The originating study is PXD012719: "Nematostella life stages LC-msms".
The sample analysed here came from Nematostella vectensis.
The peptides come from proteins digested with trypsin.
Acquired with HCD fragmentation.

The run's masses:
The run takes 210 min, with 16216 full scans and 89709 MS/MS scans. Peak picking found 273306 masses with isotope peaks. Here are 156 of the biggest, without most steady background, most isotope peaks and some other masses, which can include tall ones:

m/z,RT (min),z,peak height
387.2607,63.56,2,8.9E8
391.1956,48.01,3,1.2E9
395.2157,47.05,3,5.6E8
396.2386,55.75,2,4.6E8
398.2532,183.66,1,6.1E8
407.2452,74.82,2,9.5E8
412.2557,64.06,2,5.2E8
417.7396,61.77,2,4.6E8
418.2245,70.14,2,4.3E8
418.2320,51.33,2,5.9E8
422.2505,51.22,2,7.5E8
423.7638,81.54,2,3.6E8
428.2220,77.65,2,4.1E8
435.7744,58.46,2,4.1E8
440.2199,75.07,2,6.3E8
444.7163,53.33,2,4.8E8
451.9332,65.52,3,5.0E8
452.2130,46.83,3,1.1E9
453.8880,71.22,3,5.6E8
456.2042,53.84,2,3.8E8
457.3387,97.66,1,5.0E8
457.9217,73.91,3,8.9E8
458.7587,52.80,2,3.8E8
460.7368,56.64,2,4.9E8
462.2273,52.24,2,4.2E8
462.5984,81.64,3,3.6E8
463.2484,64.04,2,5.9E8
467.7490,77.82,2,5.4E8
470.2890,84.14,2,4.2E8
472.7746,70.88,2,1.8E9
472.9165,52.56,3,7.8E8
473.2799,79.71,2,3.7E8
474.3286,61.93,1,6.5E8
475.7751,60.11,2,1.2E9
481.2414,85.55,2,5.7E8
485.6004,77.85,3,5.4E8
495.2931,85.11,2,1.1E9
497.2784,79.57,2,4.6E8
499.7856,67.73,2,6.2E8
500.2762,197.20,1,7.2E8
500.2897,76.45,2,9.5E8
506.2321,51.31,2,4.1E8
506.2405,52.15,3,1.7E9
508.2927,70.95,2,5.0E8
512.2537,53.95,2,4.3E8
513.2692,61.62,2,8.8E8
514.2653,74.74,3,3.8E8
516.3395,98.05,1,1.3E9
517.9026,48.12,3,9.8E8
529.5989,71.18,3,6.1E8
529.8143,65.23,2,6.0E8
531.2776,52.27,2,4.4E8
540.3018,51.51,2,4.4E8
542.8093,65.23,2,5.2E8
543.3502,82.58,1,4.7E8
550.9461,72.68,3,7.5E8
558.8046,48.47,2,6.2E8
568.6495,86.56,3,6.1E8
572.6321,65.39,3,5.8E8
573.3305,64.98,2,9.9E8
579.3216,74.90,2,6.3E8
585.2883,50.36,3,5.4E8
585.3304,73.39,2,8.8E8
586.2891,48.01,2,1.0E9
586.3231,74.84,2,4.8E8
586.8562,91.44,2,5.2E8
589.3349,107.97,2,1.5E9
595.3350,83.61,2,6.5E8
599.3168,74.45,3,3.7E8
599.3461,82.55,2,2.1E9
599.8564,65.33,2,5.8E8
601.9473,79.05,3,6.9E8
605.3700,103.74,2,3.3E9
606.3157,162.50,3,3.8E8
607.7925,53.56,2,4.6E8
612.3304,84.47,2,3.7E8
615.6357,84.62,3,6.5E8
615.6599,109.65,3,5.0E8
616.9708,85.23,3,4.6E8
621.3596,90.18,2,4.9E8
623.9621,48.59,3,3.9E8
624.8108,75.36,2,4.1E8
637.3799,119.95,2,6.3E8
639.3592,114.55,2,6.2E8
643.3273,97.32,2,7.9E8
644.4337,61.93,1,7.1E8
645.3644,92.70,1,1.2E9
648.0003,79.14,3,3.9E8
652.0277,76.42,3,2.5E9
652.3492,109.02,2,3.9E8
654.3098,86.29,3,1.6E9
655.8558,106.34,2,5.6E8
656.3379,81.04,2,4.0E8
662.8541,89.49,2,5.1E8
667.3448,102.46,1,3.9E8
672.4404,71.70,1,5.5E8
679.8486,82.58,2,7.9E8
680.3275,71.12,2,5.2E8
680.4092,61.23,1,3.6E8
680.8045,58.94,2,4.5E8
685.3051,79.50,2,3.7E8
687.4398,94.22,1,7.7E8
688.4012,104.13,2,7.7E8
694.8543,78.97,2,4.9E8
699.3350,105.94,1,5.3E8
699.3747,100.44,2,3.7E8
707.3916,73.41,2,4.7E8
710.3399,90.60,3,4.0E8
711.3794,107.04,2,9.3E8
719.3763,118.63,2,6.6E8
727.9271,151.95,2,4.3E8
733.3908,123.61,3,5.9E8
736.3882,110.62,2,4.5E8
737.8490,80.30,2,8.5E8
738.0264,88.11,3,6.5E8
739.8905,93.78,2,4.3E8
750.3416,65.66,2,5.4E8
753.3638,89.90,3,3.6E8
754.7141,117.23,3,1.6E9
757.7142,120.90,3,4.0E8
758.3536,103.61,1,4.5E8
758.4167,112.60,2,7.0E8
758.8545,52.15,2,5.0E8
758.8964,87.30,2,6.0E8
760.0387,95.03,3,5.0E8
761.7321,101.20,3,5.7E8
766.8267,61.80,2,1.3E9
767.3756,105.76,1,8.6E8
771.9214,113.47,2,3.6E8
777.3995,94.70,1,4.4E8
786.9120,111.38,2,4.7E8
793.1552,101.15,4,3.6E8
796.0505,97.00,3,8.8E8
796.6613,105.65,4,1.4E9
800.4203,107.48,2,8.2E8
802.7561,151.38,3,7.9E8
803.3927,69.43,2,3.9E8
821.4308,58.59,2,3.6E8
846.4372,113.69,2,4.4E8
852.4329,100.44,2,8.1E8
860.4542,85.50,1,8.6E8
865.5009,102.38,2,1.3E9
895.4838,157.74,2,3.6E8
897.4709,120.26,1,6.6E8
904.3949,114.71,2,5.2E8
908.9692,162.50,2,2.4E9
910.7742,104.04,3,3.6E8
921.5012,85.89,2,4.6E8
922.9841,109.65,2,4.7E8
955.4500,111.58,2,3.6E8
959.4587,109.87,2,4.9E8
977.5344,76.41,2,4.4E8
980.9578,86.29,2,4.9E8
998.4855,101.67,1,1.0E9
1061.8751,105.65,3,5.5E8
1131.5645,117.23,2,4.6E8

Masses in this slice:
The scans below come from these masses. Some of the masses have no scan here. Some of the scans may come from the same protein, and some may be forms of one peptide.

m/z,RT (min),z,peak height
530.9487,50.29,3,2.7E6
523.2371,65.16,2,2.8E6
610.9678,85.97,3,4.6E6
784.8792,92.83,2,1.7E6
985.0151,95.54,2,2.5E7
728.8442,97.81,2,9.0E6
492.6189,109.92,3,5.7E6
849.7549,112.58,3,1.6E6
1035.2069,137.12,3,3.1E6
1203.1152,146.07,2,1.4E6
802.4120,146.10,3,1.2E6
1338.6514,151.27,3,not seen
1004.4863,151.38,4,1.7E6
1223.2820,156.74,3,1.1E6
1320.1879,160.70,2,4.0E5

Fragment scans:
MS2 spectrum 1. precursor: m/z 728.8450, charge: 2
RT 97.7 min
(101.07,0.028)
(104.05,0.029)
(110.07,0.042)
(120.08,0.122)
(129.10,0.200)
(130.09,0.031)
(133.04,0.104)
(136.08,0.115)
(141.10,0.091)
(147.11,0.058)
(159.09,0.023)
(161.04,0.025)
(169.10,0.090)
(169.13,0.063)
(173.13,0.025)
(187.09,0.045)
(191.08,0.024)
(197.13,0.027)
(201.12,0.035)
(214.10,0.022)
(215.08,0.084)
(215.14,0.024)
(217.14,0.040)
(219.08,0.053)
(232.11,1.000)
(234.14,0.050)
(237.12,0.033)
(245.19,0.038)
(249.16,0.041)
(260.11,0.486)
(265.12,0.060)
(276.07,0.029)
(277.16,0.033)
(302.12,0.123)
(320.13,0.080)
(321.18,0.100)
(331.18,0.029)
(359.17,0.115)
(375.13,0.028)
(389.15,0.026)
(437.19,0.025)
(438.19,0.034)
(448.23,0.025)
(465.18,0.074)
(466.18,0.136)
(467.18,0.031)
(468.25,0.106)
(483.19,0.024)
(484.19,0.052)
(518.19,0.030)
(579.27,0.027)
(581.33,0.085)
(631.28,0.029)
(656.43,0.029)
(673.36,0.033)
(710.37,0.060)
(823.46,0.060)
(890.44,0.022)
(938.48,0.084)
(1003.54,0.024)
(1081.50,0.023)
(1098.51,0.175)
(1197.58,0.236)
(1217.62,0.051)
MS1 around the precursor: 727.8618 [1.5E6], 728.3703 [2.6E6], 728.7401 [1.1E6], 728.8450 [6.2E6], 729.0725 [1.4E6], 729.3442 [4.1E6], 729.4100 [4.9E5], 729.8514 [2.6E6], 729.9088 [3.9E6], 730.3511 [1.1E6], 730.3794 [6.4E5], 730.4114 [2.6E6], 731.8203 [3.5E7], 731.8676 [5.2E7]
Ions assigned: 120.08 immonium F, 129.10 y1-H2O, 130.09 y1-NH3, 133.04 a1, 147.11 y1, 232.11 a2, 234.14 y2, 260.11 b2, 276.07 internal C[+57.0215]D, 321.18 y3, 331.18 a3, 359.17 b3, 375.13 internal VC[+57.0215]D, 389.15 internal C[+57.0215]DI, 468.25 y4, 518.19 internal C[+57.0215]DIE, 581.33 y5, 710.37 y6, 823.46 y7, 938.48 y8, 1098.51 y9, 1197.58 y10
Proposed sequence: C[+57.0215]VVC[+57.0215]DIELFSSK
Posterior probability: 99%

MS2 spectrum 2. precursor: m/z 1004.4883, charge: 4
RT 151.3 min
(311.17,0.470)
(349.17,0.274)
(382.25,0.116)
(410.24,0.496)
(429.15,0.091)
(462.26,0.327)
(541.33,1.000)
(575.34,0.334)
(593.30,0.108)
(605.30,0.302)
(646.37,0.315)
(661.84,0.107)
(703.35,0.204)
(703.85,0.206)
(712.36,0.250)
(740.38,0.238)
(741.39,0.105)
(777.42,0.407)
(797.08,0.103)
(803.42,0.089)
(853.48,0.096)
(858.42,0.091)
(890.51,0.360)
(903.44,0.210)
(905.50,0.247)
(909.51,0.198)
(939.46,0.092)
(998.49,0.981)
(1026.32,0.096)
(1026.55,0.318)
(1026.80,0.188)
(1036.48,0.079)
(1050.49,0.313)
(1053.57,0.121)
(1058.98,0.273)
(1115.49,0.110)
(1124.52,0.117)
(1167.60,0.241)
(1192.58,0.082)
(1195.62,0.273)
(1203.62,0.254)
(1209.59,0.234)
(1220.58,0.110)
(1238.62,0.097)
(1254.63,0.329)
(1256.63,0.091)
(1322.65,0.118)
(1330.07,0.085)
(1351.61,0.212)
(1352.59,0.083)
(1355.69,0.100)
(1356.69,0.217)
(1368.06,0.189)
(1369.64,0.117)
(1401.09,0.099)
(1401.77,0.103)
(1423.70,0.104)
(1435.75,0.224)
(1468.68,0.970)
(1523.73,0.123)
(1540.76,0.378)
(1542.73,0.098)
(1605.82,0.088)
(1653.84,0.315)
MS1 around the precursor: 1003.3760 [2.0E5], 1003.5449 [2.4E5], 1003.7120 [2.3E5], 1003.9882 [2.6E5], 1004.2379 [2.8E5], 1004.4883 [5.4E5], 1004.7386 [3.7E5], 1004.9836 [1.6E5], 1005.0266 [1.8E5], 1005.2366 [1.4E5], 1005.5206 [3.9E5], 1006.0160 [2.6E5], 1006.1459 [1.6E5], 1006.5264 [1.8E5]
Ions assigned: 349.17 y3, 462.26 y4, 575.34 y5, 605.30 b11 2+, 646.37 y6, 661.84 b12 2+, 703.35 b13-H2O 2+, 703.85 b13-NH3 2+, 712.36 b13 2+, 777.42 y7, 858.42 b15 2+, 890.51 y8, 998.49 b9, 1053.57 y9, 1115.49 b20-NH3 2+, 1167.60 y10, 1192.58 b11-NH3, 1209.59 b11, 1254.63 y11, 1322.65 b12, 1355.69 y12, 1356.69 y12 iso1, 1423.70 b13, 1523.73 y14-NH3, 1540.76 y14, 1653.84 y15
Proposed sequence: LGVLRDDNDPNLTYEGDNNMILGQTSNYLMALLDSK as its M+2 isotope
Posterior probability: 55%
Alternative assignments: LGVLRDDNDPNLTYEGDNN[+0.9840]MILGQTSNYLMALLDSK as its M+1 isotope (confidence 20%); LGVLRDDNDPNLTYEGDN[+0.9840]NMILGQTSNYLMALLDSK as its M+1 isotope (confidence 15%)

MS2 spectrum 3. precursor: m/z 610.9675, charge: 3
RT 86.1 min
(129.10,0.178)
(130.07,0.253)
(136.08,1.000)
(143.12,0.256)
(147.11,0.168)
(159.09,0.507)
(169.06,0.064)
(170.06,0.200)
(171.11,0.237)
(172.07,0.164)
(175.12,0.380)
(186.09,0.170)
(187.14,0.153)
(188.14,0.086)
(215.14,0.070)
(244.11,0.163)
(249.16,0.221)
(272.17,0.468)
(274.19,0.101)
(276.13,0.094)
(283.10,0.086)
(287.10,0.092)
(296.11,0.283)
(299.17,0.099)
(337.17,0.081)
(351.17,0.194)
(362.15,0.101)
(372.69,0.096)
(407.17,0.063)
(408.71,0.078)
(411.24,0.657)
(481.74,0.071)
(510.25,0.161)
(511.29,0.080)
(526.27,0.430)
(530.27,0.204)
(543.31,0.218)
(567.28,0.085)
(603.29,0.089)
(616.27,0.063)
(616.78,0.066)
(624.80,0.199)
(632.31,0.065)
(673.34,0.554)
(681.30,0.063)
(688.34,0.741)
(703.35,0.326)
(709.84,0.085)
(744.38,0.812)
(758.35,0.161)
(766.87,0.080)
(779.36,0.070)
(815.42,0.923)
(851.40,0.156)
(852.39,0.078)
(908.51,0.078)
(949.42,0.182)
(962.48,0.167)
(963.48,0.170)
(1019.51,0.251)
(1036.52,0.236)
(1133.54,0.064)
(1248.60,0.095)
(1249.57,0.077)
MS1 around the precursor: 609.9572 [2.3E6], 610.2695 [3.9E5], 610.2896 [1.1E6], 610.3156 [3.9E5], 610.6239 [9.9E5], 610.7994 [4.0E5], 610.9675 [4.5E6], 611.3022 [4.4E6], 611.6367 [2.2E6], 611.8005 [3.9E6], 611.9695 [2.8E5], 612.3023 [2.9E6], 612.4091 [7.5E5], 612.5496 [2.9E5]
Ions assigned: 143.12 a2, 171.11 b2, 172.07 internal NG, 175.12 y1, 186.09 internal GQ, 274.19 y2, 276.13 internal GFA, 287.10 internal DNG, 299.17 b3, 337.17 y5 2+, 372.69 y6 2+, 411.24 y3, 481.74 y8 2+, 510.25 y9 2+, 526.27 y4, 567.28 y10 2+, 616.27 y11-NH3 2+, 616.78 y11-NH3 2+ iso1, 624.80 y11 2+, 673.34 y5, 709.84 y13 2+, 744.38 y6, 758.35 y14-NH3 2+, 766.87 y14 2+, 779.36 b15 2+, 815.42 y7, 851.40 b9-H2O, 852.39 b9-NH3, 962.48 y8, 963.48 y8 iso1, 1019.51 y9, 1133.54 y10
Proposed sequence: LGQNGLDNGFAAFDHVR
Posterior probability: 99%

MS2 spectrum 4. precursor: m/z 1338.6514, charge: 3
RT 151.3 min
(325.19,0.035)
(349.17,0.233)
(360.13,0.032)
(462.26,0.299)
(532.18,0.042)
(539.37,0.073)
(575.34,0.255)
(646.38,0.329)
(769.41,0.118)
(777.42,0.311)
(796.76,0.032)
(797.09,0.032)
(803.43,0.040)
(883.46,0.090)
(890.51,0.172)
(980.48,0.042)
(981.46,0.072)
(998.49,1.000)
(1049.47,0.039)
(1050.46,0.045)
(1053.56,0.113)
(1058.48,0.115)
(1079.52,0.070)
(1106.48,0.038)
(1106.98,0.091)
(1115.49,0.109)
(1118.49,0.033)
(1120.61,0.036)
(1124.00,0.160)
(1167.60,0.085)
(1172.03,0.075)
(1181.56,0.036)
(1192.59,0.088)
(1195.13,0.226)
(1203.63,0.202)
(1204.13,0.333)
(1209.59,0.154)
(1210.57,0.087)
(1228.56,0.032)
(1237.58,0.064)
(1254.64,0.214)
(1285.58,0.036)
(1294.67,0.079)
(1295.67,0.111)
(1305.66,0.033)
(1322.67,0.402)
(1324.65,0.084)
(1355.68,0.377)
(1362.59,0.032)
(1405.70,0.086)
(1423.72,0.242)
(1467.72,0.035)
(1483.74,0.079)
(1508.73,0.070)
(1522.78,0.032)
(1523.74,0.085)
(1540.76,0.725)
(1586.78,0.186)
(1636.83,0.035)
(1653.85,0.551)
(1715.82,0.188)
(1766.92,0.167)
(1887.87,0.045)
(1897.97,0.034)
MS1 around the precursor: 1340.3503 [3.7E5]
Ions assigned: 325.19 internal PNL, 349.17 y3, 360.13 internal NNM, 462.26 y4, 539.37 b5, 575.34 y5, 646.38 y6, 769.41 b7, 777.42 y7, 883.46 b8, 980.48 b9-H2O, 981.46 b9-NH3, 998.49 b9, 1049.47 b19-H2O 2+, 1053.56 y9, 1058.48 b19 2+, 1115.49 b20-NH3 2+, 1124.00 b20 2+, 1167.60 y10, 1172.03 b21-NH3 2+, 1209.59 b11, 1228.56 b22-NH3 2+, 1254.64 y11, 1294.67 a12, 1295.67 a12 iso1, 1322.67 b12, 1355.68 y12, 1405.70 b13-H2O, 1423.72 b13, 1483.74 y13, 1523.74 y14-NH3, 1540.76 y14, 1586.78 b14, 1636.83 y15-NH3, 1653.85 y15, 1715.82 b15, 1766.92 y16, 1887.87 b17, 1897.97 y17
Proposed sequence: LGVLRDDNDPNLTYEGDNNMILGQTSNYLMALLDSK as its M+1 isotope
Posterior probability: 98%

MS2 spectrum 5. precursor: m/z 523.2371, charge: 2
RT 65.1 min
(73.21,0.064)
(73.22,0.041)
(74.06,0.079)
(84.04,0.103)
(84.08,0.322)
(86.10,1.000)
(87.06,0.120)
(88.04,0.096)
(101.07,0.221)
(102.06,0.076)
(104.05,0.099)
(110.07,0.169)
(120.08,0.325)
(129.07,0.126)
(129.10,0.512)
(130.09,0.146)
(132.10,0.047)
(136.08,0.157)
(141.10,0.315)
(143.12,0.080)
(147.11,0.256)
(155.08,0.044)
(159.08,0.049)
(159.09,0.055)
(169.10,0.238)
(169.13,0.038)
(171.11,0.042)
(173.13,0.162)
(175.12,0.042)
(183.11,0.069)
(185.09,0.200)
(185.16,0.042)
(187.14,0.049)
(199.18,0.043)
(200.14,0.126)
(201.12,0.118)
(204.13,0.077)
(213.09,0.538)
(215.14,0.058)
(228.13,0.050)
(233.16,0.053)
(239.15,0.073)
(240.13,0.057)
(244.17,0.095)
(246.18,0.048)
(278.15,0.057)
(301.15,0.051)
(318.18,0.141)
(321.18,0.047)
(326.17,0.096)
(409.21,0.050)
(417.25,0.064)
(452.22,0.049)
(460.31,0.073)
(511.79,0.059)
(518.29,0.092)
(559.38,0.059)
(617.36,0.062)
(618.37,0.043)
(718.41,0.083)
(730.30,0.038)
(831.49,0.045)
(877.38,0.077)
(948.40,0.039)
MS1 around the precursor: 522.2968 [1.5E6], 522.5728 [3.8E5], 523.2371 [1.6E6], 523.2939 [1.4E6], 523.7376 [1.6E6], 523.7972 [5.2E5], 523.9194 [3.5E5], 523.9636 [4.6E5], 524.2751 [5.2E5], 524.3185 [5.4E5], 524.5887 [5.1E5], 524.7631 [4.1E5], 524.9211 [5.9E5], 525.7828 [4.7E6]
Ions assigned: 84.08 immonium K-NH3, 88.04 immonium D, 104.05 immonium M, 120.08 immonium F, 129.10 y1-H2O, 130.09 y1-NH3, 136.08 immonium Y, 141.10 a2, 147.11 y1, 169.10 b2, 321.18 y3, 452.22 y4, 730.30 y6, 877.38 y7, 948.40 y8
Proposed sequence: PAFYDMSSK
Posterior probability: 90%

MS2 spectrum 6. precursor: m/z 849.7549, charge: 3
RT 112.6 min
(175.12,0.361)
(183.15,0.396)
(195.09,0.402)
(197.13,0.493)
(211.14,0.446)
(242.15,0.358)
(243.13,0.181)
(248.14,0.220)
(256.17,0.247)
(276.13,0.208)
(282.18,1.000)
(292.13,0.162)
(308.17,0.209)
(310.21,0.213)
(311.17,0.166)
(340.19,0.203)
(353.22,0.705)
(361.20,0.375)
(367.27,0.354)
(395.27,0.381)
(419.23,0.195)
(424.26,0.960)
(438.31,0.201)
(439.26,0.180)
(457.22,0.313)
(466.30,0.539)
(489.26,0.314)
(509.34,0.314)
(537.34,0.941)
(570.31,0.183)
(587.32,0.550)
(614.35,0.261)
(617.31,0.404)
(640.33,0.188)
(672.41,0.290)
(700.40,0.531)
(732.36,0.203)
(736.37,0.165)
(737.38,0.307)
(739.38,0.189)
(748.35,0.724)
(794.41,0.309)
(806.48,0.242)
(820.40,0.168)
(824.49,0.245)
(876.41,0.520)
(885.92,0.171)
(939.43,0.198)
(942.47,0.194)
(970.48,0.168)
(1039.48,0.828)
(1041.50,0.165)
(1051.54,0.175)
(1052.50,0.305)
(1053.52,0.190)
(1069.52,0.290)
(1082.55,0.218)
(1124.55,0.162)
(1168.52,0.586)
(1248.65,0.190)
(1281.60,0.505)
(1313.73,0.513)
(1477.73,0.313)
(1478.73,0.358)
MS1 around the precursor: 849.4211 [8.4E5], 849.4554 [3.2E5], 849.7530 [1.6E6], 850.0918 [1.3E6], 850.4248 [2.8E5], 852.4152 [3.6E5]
Ions assigned: 175.12 y1, 248.14 a2, 276.13 b2, 310.21 internal IPV, 340.19 internal EIP, 361.20 y2, 439.26 internal EIPV, 489.26 y3, 617.31 y4, 640.33 internal PGKDEI, 748.35 y5, 876.41 y6, 939.43 b9-NH3, 1039.48 y7, 1052.50 b10-NH3, 1069.52 b10, 1168.52 y8, 1281.60 y9, 1477.73 y11, 1478.73 y11 iso1
Proposed sequence: QFGPPGKDEIPVLEYQMQQWR as its M+1 isotope
Posterior probability: 99%

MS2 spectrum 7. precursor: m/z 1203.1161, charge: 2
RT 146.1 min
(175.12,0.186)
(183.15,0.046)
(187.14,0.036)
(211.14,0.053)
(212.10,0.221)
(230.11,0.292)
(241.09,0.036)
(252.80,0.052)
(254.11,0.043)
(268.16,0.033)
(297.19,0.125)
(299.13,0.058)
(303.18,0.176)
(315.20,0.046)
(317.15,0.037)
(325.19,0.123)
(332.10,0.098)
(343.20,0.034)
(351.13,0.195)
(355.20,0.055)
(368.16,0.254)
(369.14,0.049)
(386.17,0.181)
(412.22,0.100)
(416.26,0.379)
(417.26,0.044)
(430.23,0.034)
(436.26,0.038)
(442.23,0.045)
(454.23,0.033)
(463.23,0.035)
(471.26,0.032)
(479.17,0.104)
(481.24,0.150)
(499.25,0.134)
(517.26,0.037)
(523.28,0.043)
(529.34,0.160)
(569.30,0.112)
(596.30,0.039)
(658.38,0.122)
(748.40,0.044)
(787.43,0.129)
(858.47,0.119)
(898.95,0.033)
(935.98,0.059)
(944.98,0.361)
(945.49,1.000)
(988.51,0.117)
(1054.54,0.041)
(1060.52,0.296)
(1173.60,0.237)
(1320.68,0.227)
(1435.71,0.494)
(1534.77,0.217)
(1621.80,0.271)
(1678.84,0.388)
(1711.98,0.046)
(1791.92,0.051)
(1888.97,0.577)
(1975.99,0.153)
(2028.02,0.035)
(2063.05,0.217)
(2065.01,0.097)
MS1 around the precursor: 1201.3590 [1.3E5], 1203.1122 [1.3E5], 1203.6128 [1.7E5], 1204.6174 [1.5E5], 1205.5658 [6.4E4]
Ions assigned: 175.12 y1, 183.15 internal PL-CO, 211.14 internal PL, 212.10 b3-H2O, 230.11 b3, 268.16 internal PLG, 303.18 y2, 315.20 a4, 325.19 b4-H2O, 343.20 b4, 355.20 internal SPLG, 412.22 b5-H2O, 416.26 y3, 430.23 b5, 499.25 b6-H2O, 517.26 b6, 529.34 y4, 569.30 internal PLGSVD, 596.30 b7-H2O, 658.38 y5, 787.43 y6, 858.47 y7, 935.98 y17-H2O 2+, 944.98 y17 2+, 945.49 y8, 988.51 y18 2+, 1060.52 y9, 1173.60 y10, 1320.68 y11, 1435.71 y12, 1534.77 y13, 1621.80 y14, 1678.84 y15, 1791.92 y16, 1888.97 y17, 1975.99 y18, 2063.05 y19
Proposed sequence: GATISSPLGSVDFLDSAEEILQR
Posterior probability: 99%

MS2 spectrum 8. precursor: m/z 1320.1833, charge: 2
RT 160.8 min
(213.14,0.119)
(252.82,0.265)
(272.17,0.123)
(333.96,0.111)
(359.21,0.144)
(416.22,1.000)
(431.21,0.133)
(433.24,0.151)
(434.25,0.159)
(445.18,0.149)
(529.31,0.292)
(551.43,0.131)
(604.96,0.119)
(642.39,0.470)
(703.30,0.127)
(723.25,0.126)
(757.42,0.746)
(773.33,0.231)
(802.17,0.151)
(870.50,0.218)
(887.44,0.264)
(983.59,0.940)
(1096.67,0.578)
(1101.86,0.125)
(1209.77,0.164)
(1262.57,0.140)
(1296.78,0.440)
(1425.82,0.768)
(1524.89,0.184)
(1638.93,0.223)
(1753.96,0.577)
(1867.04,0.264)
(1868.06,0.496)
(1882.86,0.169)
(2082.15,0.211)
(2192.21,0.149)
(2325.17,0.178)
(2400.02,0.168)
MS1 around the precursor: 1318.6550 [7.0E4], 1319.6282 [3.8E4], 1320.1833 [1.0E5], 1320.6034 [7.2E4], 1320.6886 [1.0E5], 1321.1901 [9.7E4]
Ions assigned: 272.17 y2, 359.21 y3, 416.22 y4, 529.31 y5, 642.39 y6, 757.42 y7, 773.33 b6, 870.50 y8, 983.59 y9, 1096.67 y10, 1209.77 y11, 1296.78 y12, 1425.82 y13, 1524.89 y14, 1638.93 y15, 1753.96 y16, 1867.04 y17, 2082.15 y19
Proposed sequence: WQNESQLDNVESLILLDLIGSPR
Posterior probability: 99%

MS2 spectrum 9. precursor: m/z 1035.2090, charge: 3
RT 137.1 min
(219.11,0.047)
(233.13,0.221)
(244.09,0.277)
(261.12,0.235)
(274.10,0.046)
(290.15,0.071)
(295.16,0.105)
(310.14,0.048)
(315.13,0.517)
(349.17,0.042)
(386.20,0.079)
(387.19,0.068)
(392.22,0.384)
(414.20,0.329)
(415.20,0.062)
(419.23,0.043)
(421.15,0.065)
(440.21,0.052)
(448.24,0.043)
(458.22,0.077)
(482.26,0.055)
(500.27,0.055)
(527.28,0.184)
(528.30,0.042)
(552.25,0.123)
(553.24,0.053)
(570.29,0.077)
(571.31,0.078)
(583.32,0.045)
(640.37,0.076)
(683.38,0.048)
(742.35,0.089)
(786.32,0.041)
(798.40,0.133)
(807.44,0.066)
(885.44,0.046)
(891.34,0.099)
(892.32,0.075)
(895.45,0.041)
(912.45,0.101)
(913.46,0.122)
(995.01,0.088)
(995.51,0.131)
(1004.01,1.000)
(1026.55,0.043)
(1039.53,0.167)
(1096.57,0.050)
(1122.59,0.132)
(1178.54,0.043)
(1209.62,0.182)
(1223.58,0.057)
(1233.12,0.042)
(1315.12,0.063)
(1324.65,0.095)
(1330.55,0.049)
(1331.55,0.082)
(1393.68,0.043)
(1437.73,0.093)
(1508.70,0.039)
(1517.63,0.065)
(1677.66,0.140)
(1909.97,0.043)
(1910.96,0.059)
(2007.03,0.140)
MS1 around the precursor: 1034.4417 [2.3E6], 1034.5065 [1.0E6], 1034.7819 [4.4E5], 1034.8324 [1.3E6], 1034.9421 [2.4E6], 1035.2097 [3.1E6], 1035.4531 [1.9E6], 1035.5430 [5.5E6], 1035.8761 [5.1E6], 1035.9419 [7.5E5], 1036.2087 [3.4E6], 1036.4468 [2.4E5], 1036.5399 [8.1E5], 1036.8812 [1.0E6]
Ions assigned: 244.09 b2, 274.10 internal SDA, 310.14 internal PPD, 315.13 b3, 386.20 a4, 387.19 internal LSDA, 414.20 b4, 527.28 b5, 570.29 internal PPDFI, 640.37 b6, 742.35 y7, 895.45 b9-H2O, 912.45 y9, 913.46 b9, 995.01 y19-H2O 2+, 995.51 y19-NH3 2+, 1004.01 y19 2+, 1026.55 b10, 1039.53 y20 2+, 1122.59 y11, 1209.62 y12, 1324.65 y13, 1437.73 y14, 1909.97 y18, 1910.96 y18 iso1, 2007.03 y19
Proposed sequence: DQAVILSDAIAPPDFILDSPIGLSNGEAHK
Posterior probability: 90%
Likely co-fragmented peptide: KDWC[+57.0215]DWPENVWC[+57.0215]PYL/2 at m/z 1034.44, with 295.16 y2, 392.22 y3, 552.25 y4, 891.34 b6, 1330.55 b10

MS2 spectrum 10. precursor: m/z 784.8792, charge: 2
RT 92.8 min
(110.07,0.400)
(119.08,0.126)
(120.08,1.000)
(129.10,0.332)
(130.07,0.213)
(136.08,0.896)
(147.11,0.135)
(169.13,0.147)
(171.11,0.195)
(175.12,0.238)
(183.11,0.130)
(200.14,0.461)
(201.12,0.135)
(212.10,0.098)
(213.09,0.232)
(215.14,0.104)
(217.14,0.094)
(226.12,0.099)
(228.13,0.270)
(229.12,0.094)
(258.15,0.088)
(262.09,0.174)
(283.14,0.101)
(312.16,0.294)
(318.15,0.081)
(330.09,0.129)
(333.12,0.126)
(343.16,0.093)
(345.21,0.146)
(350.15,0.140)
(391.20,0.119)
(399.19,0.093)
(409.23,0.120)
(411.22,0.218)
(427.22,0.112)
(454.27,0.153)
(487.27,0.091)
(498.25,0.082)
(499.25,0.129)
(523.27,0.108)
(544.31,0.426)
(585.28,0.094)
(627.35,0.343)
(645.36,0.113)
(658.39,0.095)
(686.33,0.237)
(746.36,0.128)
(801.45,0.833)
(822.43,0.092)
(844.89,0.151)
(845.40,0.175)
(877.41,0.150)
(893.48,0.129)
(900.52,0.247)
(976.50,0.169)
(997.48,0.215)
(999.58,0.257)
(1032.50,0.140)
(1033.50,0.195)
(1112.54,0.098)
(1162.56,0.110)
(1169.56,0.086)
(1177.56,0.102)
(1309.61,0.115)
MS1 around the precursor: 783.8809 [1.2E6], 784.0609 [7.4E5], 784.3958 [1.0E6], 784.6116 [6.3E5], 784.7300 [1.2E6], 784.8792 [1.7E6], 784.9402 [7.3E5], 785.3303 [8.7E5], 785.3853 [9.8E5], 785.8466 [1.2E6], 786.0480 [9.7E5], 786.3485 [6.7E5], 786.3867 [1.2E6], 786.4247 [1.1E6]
Ions assigned: 129.10 y1-H2O, 136.08 immonium Y, 147.11 y1, 200.14 a2, 228.13 b2, 391.20 b3, 544.31 y5, 746.36 y7, 877.41 y8
Proposed sequence: NLYDAIMSDPQATK as its M+2 isotope
Posterior probability: 80%

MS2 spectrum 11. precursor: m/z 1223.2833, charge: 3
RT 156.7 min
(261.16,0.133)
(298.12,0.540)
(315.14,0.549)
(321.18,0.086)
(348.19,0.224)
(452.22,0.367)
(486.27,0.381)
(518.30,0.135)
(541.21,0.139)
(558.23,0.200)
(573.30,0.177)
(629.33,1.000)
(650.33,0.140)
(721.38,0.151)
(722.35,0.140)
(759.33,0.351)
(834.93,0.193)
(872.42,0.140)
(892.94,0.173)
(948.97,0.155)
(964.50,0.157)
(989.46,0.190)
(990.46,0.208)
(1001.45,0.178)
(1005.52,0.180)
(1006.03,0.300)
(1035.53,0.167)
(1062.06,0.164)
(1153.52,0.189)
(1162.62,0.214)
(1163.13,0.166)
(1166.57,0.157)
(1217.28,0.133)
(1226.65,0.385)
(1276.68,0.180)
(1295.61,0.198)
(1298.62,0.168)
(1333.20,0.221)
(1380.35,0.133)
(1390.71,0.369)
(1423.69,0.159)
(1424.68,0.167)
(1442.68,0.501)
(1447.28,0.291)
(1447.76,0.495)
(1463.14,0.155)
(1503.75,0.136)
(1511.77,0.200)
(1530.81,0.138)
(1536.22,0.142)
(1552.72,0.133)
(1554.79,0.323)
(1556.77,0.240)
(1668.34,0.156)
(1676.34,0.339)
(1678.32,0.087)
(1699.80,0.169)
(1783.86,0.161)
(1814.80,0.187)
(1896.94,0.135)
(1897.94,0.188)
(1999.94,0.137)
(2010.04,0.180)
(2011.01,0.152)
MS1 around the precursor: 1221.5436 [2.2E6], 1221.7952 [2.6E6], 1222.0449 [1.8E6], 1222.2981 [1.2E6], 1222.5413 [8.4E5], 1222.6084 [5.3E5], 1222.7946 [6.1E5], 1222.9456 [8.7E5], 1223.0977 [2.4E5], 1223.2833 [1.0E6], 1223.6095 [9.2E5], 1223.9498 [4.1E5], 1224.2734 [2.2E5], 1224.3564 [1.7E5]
Ions assigned: 298.12 b2-NH3, 315.14 b2, 321.18 y3, 452.22 y4, 541.21 b4-NH3, 558.23 b4, 834.93 y15 2+, 948.97 y17 2+, 1005.52 y18 2+, 1062.06 y19 2+, 1226.65 y22 2+, 1298.62 y11, 1333.20 y24 2+, 1390.71 y25 2+, 1424.68 y13-H2O, 1442.68 y13, 1447.28 y26 2+, 1554.79 y28 2+, 1676.34 y30 2+, 1783.86 y16, 1896.94 y17, 1897.94 y17 iso1, 2010.04 y18
Proposed sequence: WQNESQLDNVESLILLDLIGSPRPAFYDMSSK as its M+2 isotope
Posterior probability: 90%

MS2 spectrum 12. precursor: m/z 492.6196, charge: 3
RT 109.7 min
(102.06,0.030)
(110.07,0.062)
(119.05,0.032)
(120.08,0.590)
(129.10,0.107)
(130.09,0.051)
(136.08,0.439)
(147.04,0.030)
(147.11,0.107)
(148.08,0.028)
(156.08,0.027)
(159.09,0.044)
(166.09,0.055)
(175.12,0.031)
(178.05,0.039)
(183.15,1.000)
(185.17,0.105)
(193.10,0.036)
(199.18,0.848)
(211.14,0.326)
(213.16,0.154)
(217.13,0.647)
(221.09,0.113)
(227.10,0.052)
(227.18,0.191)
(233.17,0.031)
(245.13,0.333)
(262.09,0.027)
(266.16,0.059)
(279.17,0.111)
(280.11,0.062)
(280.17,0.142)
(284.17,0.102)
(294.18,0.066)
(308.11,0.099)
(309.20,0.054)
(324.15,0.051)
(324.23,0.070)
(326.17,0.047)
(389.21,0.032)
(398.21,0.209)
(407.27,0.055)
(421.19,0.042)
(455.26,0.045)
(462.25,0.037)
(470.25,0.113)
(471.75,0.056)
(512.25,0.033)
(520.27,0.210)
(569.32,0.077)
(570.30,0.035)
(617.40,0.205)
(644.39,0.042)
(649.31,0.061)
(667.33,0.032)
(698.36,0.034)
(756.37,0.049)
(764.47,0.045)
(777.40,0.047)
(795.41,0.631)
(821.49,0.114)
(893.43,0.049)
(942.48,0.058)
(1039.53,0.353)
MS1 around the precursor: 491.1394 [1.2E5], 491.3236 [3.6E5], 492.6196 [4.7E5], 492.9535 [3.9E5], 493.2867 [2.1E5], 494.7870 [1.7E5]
Ions assigned: 102.06 immonium E, 110.07 immonium H, 120.08 immonium F, 129.10 y1-H2O, 130.09 y1-NH3, 147.11 y1, 159.09 immonium W, 183.15 internal IP-CO, 199.18 a2, 211.14 internal IP, 217.13 internal PF-CO, 227.10 internal PE, 227.18 b2, 245.13 internal PF, 266.16 y2-H2O, 284.17 y2, 324.15 internal WH, 324.23 b3, 326.17 internal PEV, 389.21 y6-H2O 2+, 398.21 y6 2+, 455.26 internal PIPF, 470.25 y3, 471.75 y7 2+, 512.25 internal PEVW, 520.27 y8 2+, 569.32 y4, 649.31 internal PEVWH, 698.36 y5, 756.37 internal PFPEVW, 777.40 y6-H2O, 795.41 y6, 942.48 y7, 1039.53 y8
Proposed sequence: IIPIPFPEVWHK
Posterior probability: 99%

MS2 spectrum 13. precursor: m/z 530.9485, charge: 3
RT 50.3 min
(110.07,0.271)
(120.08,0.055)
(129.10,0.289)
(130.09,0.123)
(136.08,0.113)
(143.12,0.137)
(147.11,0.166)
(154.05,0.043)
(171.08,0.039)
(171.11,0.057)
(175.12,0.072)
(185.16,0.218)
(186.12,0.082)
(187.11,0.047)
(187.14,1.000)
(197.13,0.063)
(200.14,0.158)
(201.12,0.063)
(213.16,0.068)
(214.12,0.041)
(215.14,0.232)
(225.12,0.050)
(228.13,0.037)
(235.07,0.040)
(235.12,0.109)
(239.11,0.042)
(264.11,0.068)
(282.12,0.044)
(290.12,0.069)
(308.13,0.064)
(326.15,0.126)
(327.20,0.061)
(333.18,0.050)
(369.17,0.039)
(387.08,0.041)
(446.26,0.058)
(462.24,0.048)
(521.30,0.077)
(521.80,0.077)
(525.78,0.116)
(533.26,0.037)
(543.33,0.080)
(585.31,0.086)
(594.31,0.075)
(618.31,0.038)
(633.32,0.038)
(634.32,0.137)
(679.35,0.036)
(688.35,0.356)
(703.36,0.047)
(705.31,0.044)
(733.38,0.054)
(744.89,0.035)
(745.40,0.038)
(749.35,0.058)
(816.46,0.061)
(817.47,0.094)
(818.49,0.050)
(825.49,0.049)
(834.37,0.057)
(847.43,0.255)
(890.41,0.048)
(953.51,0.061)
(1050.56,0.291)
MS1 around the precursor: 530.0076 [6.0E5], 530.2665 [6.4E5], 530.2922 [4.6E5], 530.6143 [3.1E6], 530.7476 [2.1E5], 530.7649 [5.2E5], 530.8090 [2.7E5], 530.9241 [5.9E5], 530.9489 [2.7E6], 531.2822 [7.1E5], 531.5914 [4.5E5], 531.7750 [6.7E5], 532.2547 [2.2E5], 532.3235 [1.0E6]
Ions assigned: 110.07 immonium H, 129.10 y1-H2O, 130.09 y1-NH3, 143.12 internal LG-CO, 147.11 y1, 171.11 internal LG, 187.14 a2, 197.13 b2-H2O, 201.12 internal LS, 215.14 b2, 235.12 internal HP, 239.11 internal TH, 308.13 internal STH-H2O, 326.15 internal STH, 333.18 y3, 446.26 y4, 525.78 y9 2+, 585.31 y10-H2O 2+, 594.31 y10 2+, 679.35 y12-H2O 2+, 688.35 y12 2+, 703.36 y6, 744.89 y13 2+, 745.40 y13 2+ iso1, 953.51 y8, 1050.56 y9
Proposed sequence: TLSTHPHIQELGEK as its M+1 isotope
Posterior probability: 99%

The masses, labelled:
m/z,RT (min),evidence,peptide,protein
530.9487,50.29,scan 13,TLSTHPHIQELGEK as its M+1 isotope,Acyl-coenzyme A oxidase (A7STV6)
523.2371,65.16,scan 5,PAFYDMSSK,Glutaminyl-peptide cyclotransferase (A7SRT3)
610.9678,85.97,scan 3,LGQNGLDNGFAAFDHVR,Acyl-coenzyme A oxidase (A7STV6)
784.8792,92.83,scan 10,NLYDAIMSDPQATK as its M+2 isotope (uncertain),"Acyl-coenzyme A oxidase (A7STV6), if the peptide is right"
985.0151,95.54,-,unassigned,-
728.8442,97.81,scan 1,C[+57.0215]VVC[+57.0215]DIELFSSK,Peptide-methionine (R)-S-oxide reductase (A7RQQ7)
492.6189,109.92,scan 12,IIPIPFPEVWHK,Glutaminyl-peptide cyclotransferase (A7SRT3)
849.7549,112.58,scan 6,QFGPPGKDEIPVLEYQMQQWR as its M+1 isotope,Acyl-coenzyme A oxidase (A7STV6)
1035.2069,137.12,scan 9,DQAVILSDAIAPPDFILDSPIGLSNGEAHK,Acyl-coenzyme A oxidase (A7STV6)
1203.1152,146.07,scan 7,GATISSPLGSVDFLDSAEEILQR,Acyl-coenzyme A oxidase (A7STV6)
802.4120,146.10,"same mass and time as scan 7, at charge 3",GATISSPLGSVDFLDSAEEILQR,Acyl-coenzyme A oxidase (A7STV6)
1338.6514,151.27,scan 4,LGVLRDDNDPNLTYEGDNNMILGQTSNYLMALLDSK as its M+1 isotope,Acyl-coenzyme A oxidase (A7STV6)
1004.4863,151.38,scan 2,LGVLRDDNDPNLTYEGDNNMILGQTSNYLMALLDSK as its M+2 isotope (uncertain),Acyl-coenzyme A oxidase (A7STV6)
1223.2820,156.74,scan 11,WQNESQLDNVESLILLDLIGSPRPAFYDMSSK as its M+2 isotope,Glutaminyl-peptide cyclotransferase (A7SRT3)
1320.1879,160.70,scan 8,WQNESQLDNVESLILLDLIGSPR,Glutaminyl-peptide cyclotransferase (A7SRT3)

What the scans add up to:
- Scans 2, 3, 4, 6, 7, 9 and 13: 6 peptides of Acyl-coenzyme A oxidase (NEMVEDRAFT_v1g237514, A7STV6). These scans cover residues 133-146, 251-267, 335-355, 437-472, 475-497 and 635-664 of its 695 residues. Scan 10 may belong here too.
- Scans 5, 8, 11 and 12: 4 peptides of Glutaminyl-peptide cyclotransferase (NEMVEDRAFT_v1g12286, A7SRT3). These scans cover residues 166-197 and 255-266 of its 296 residues.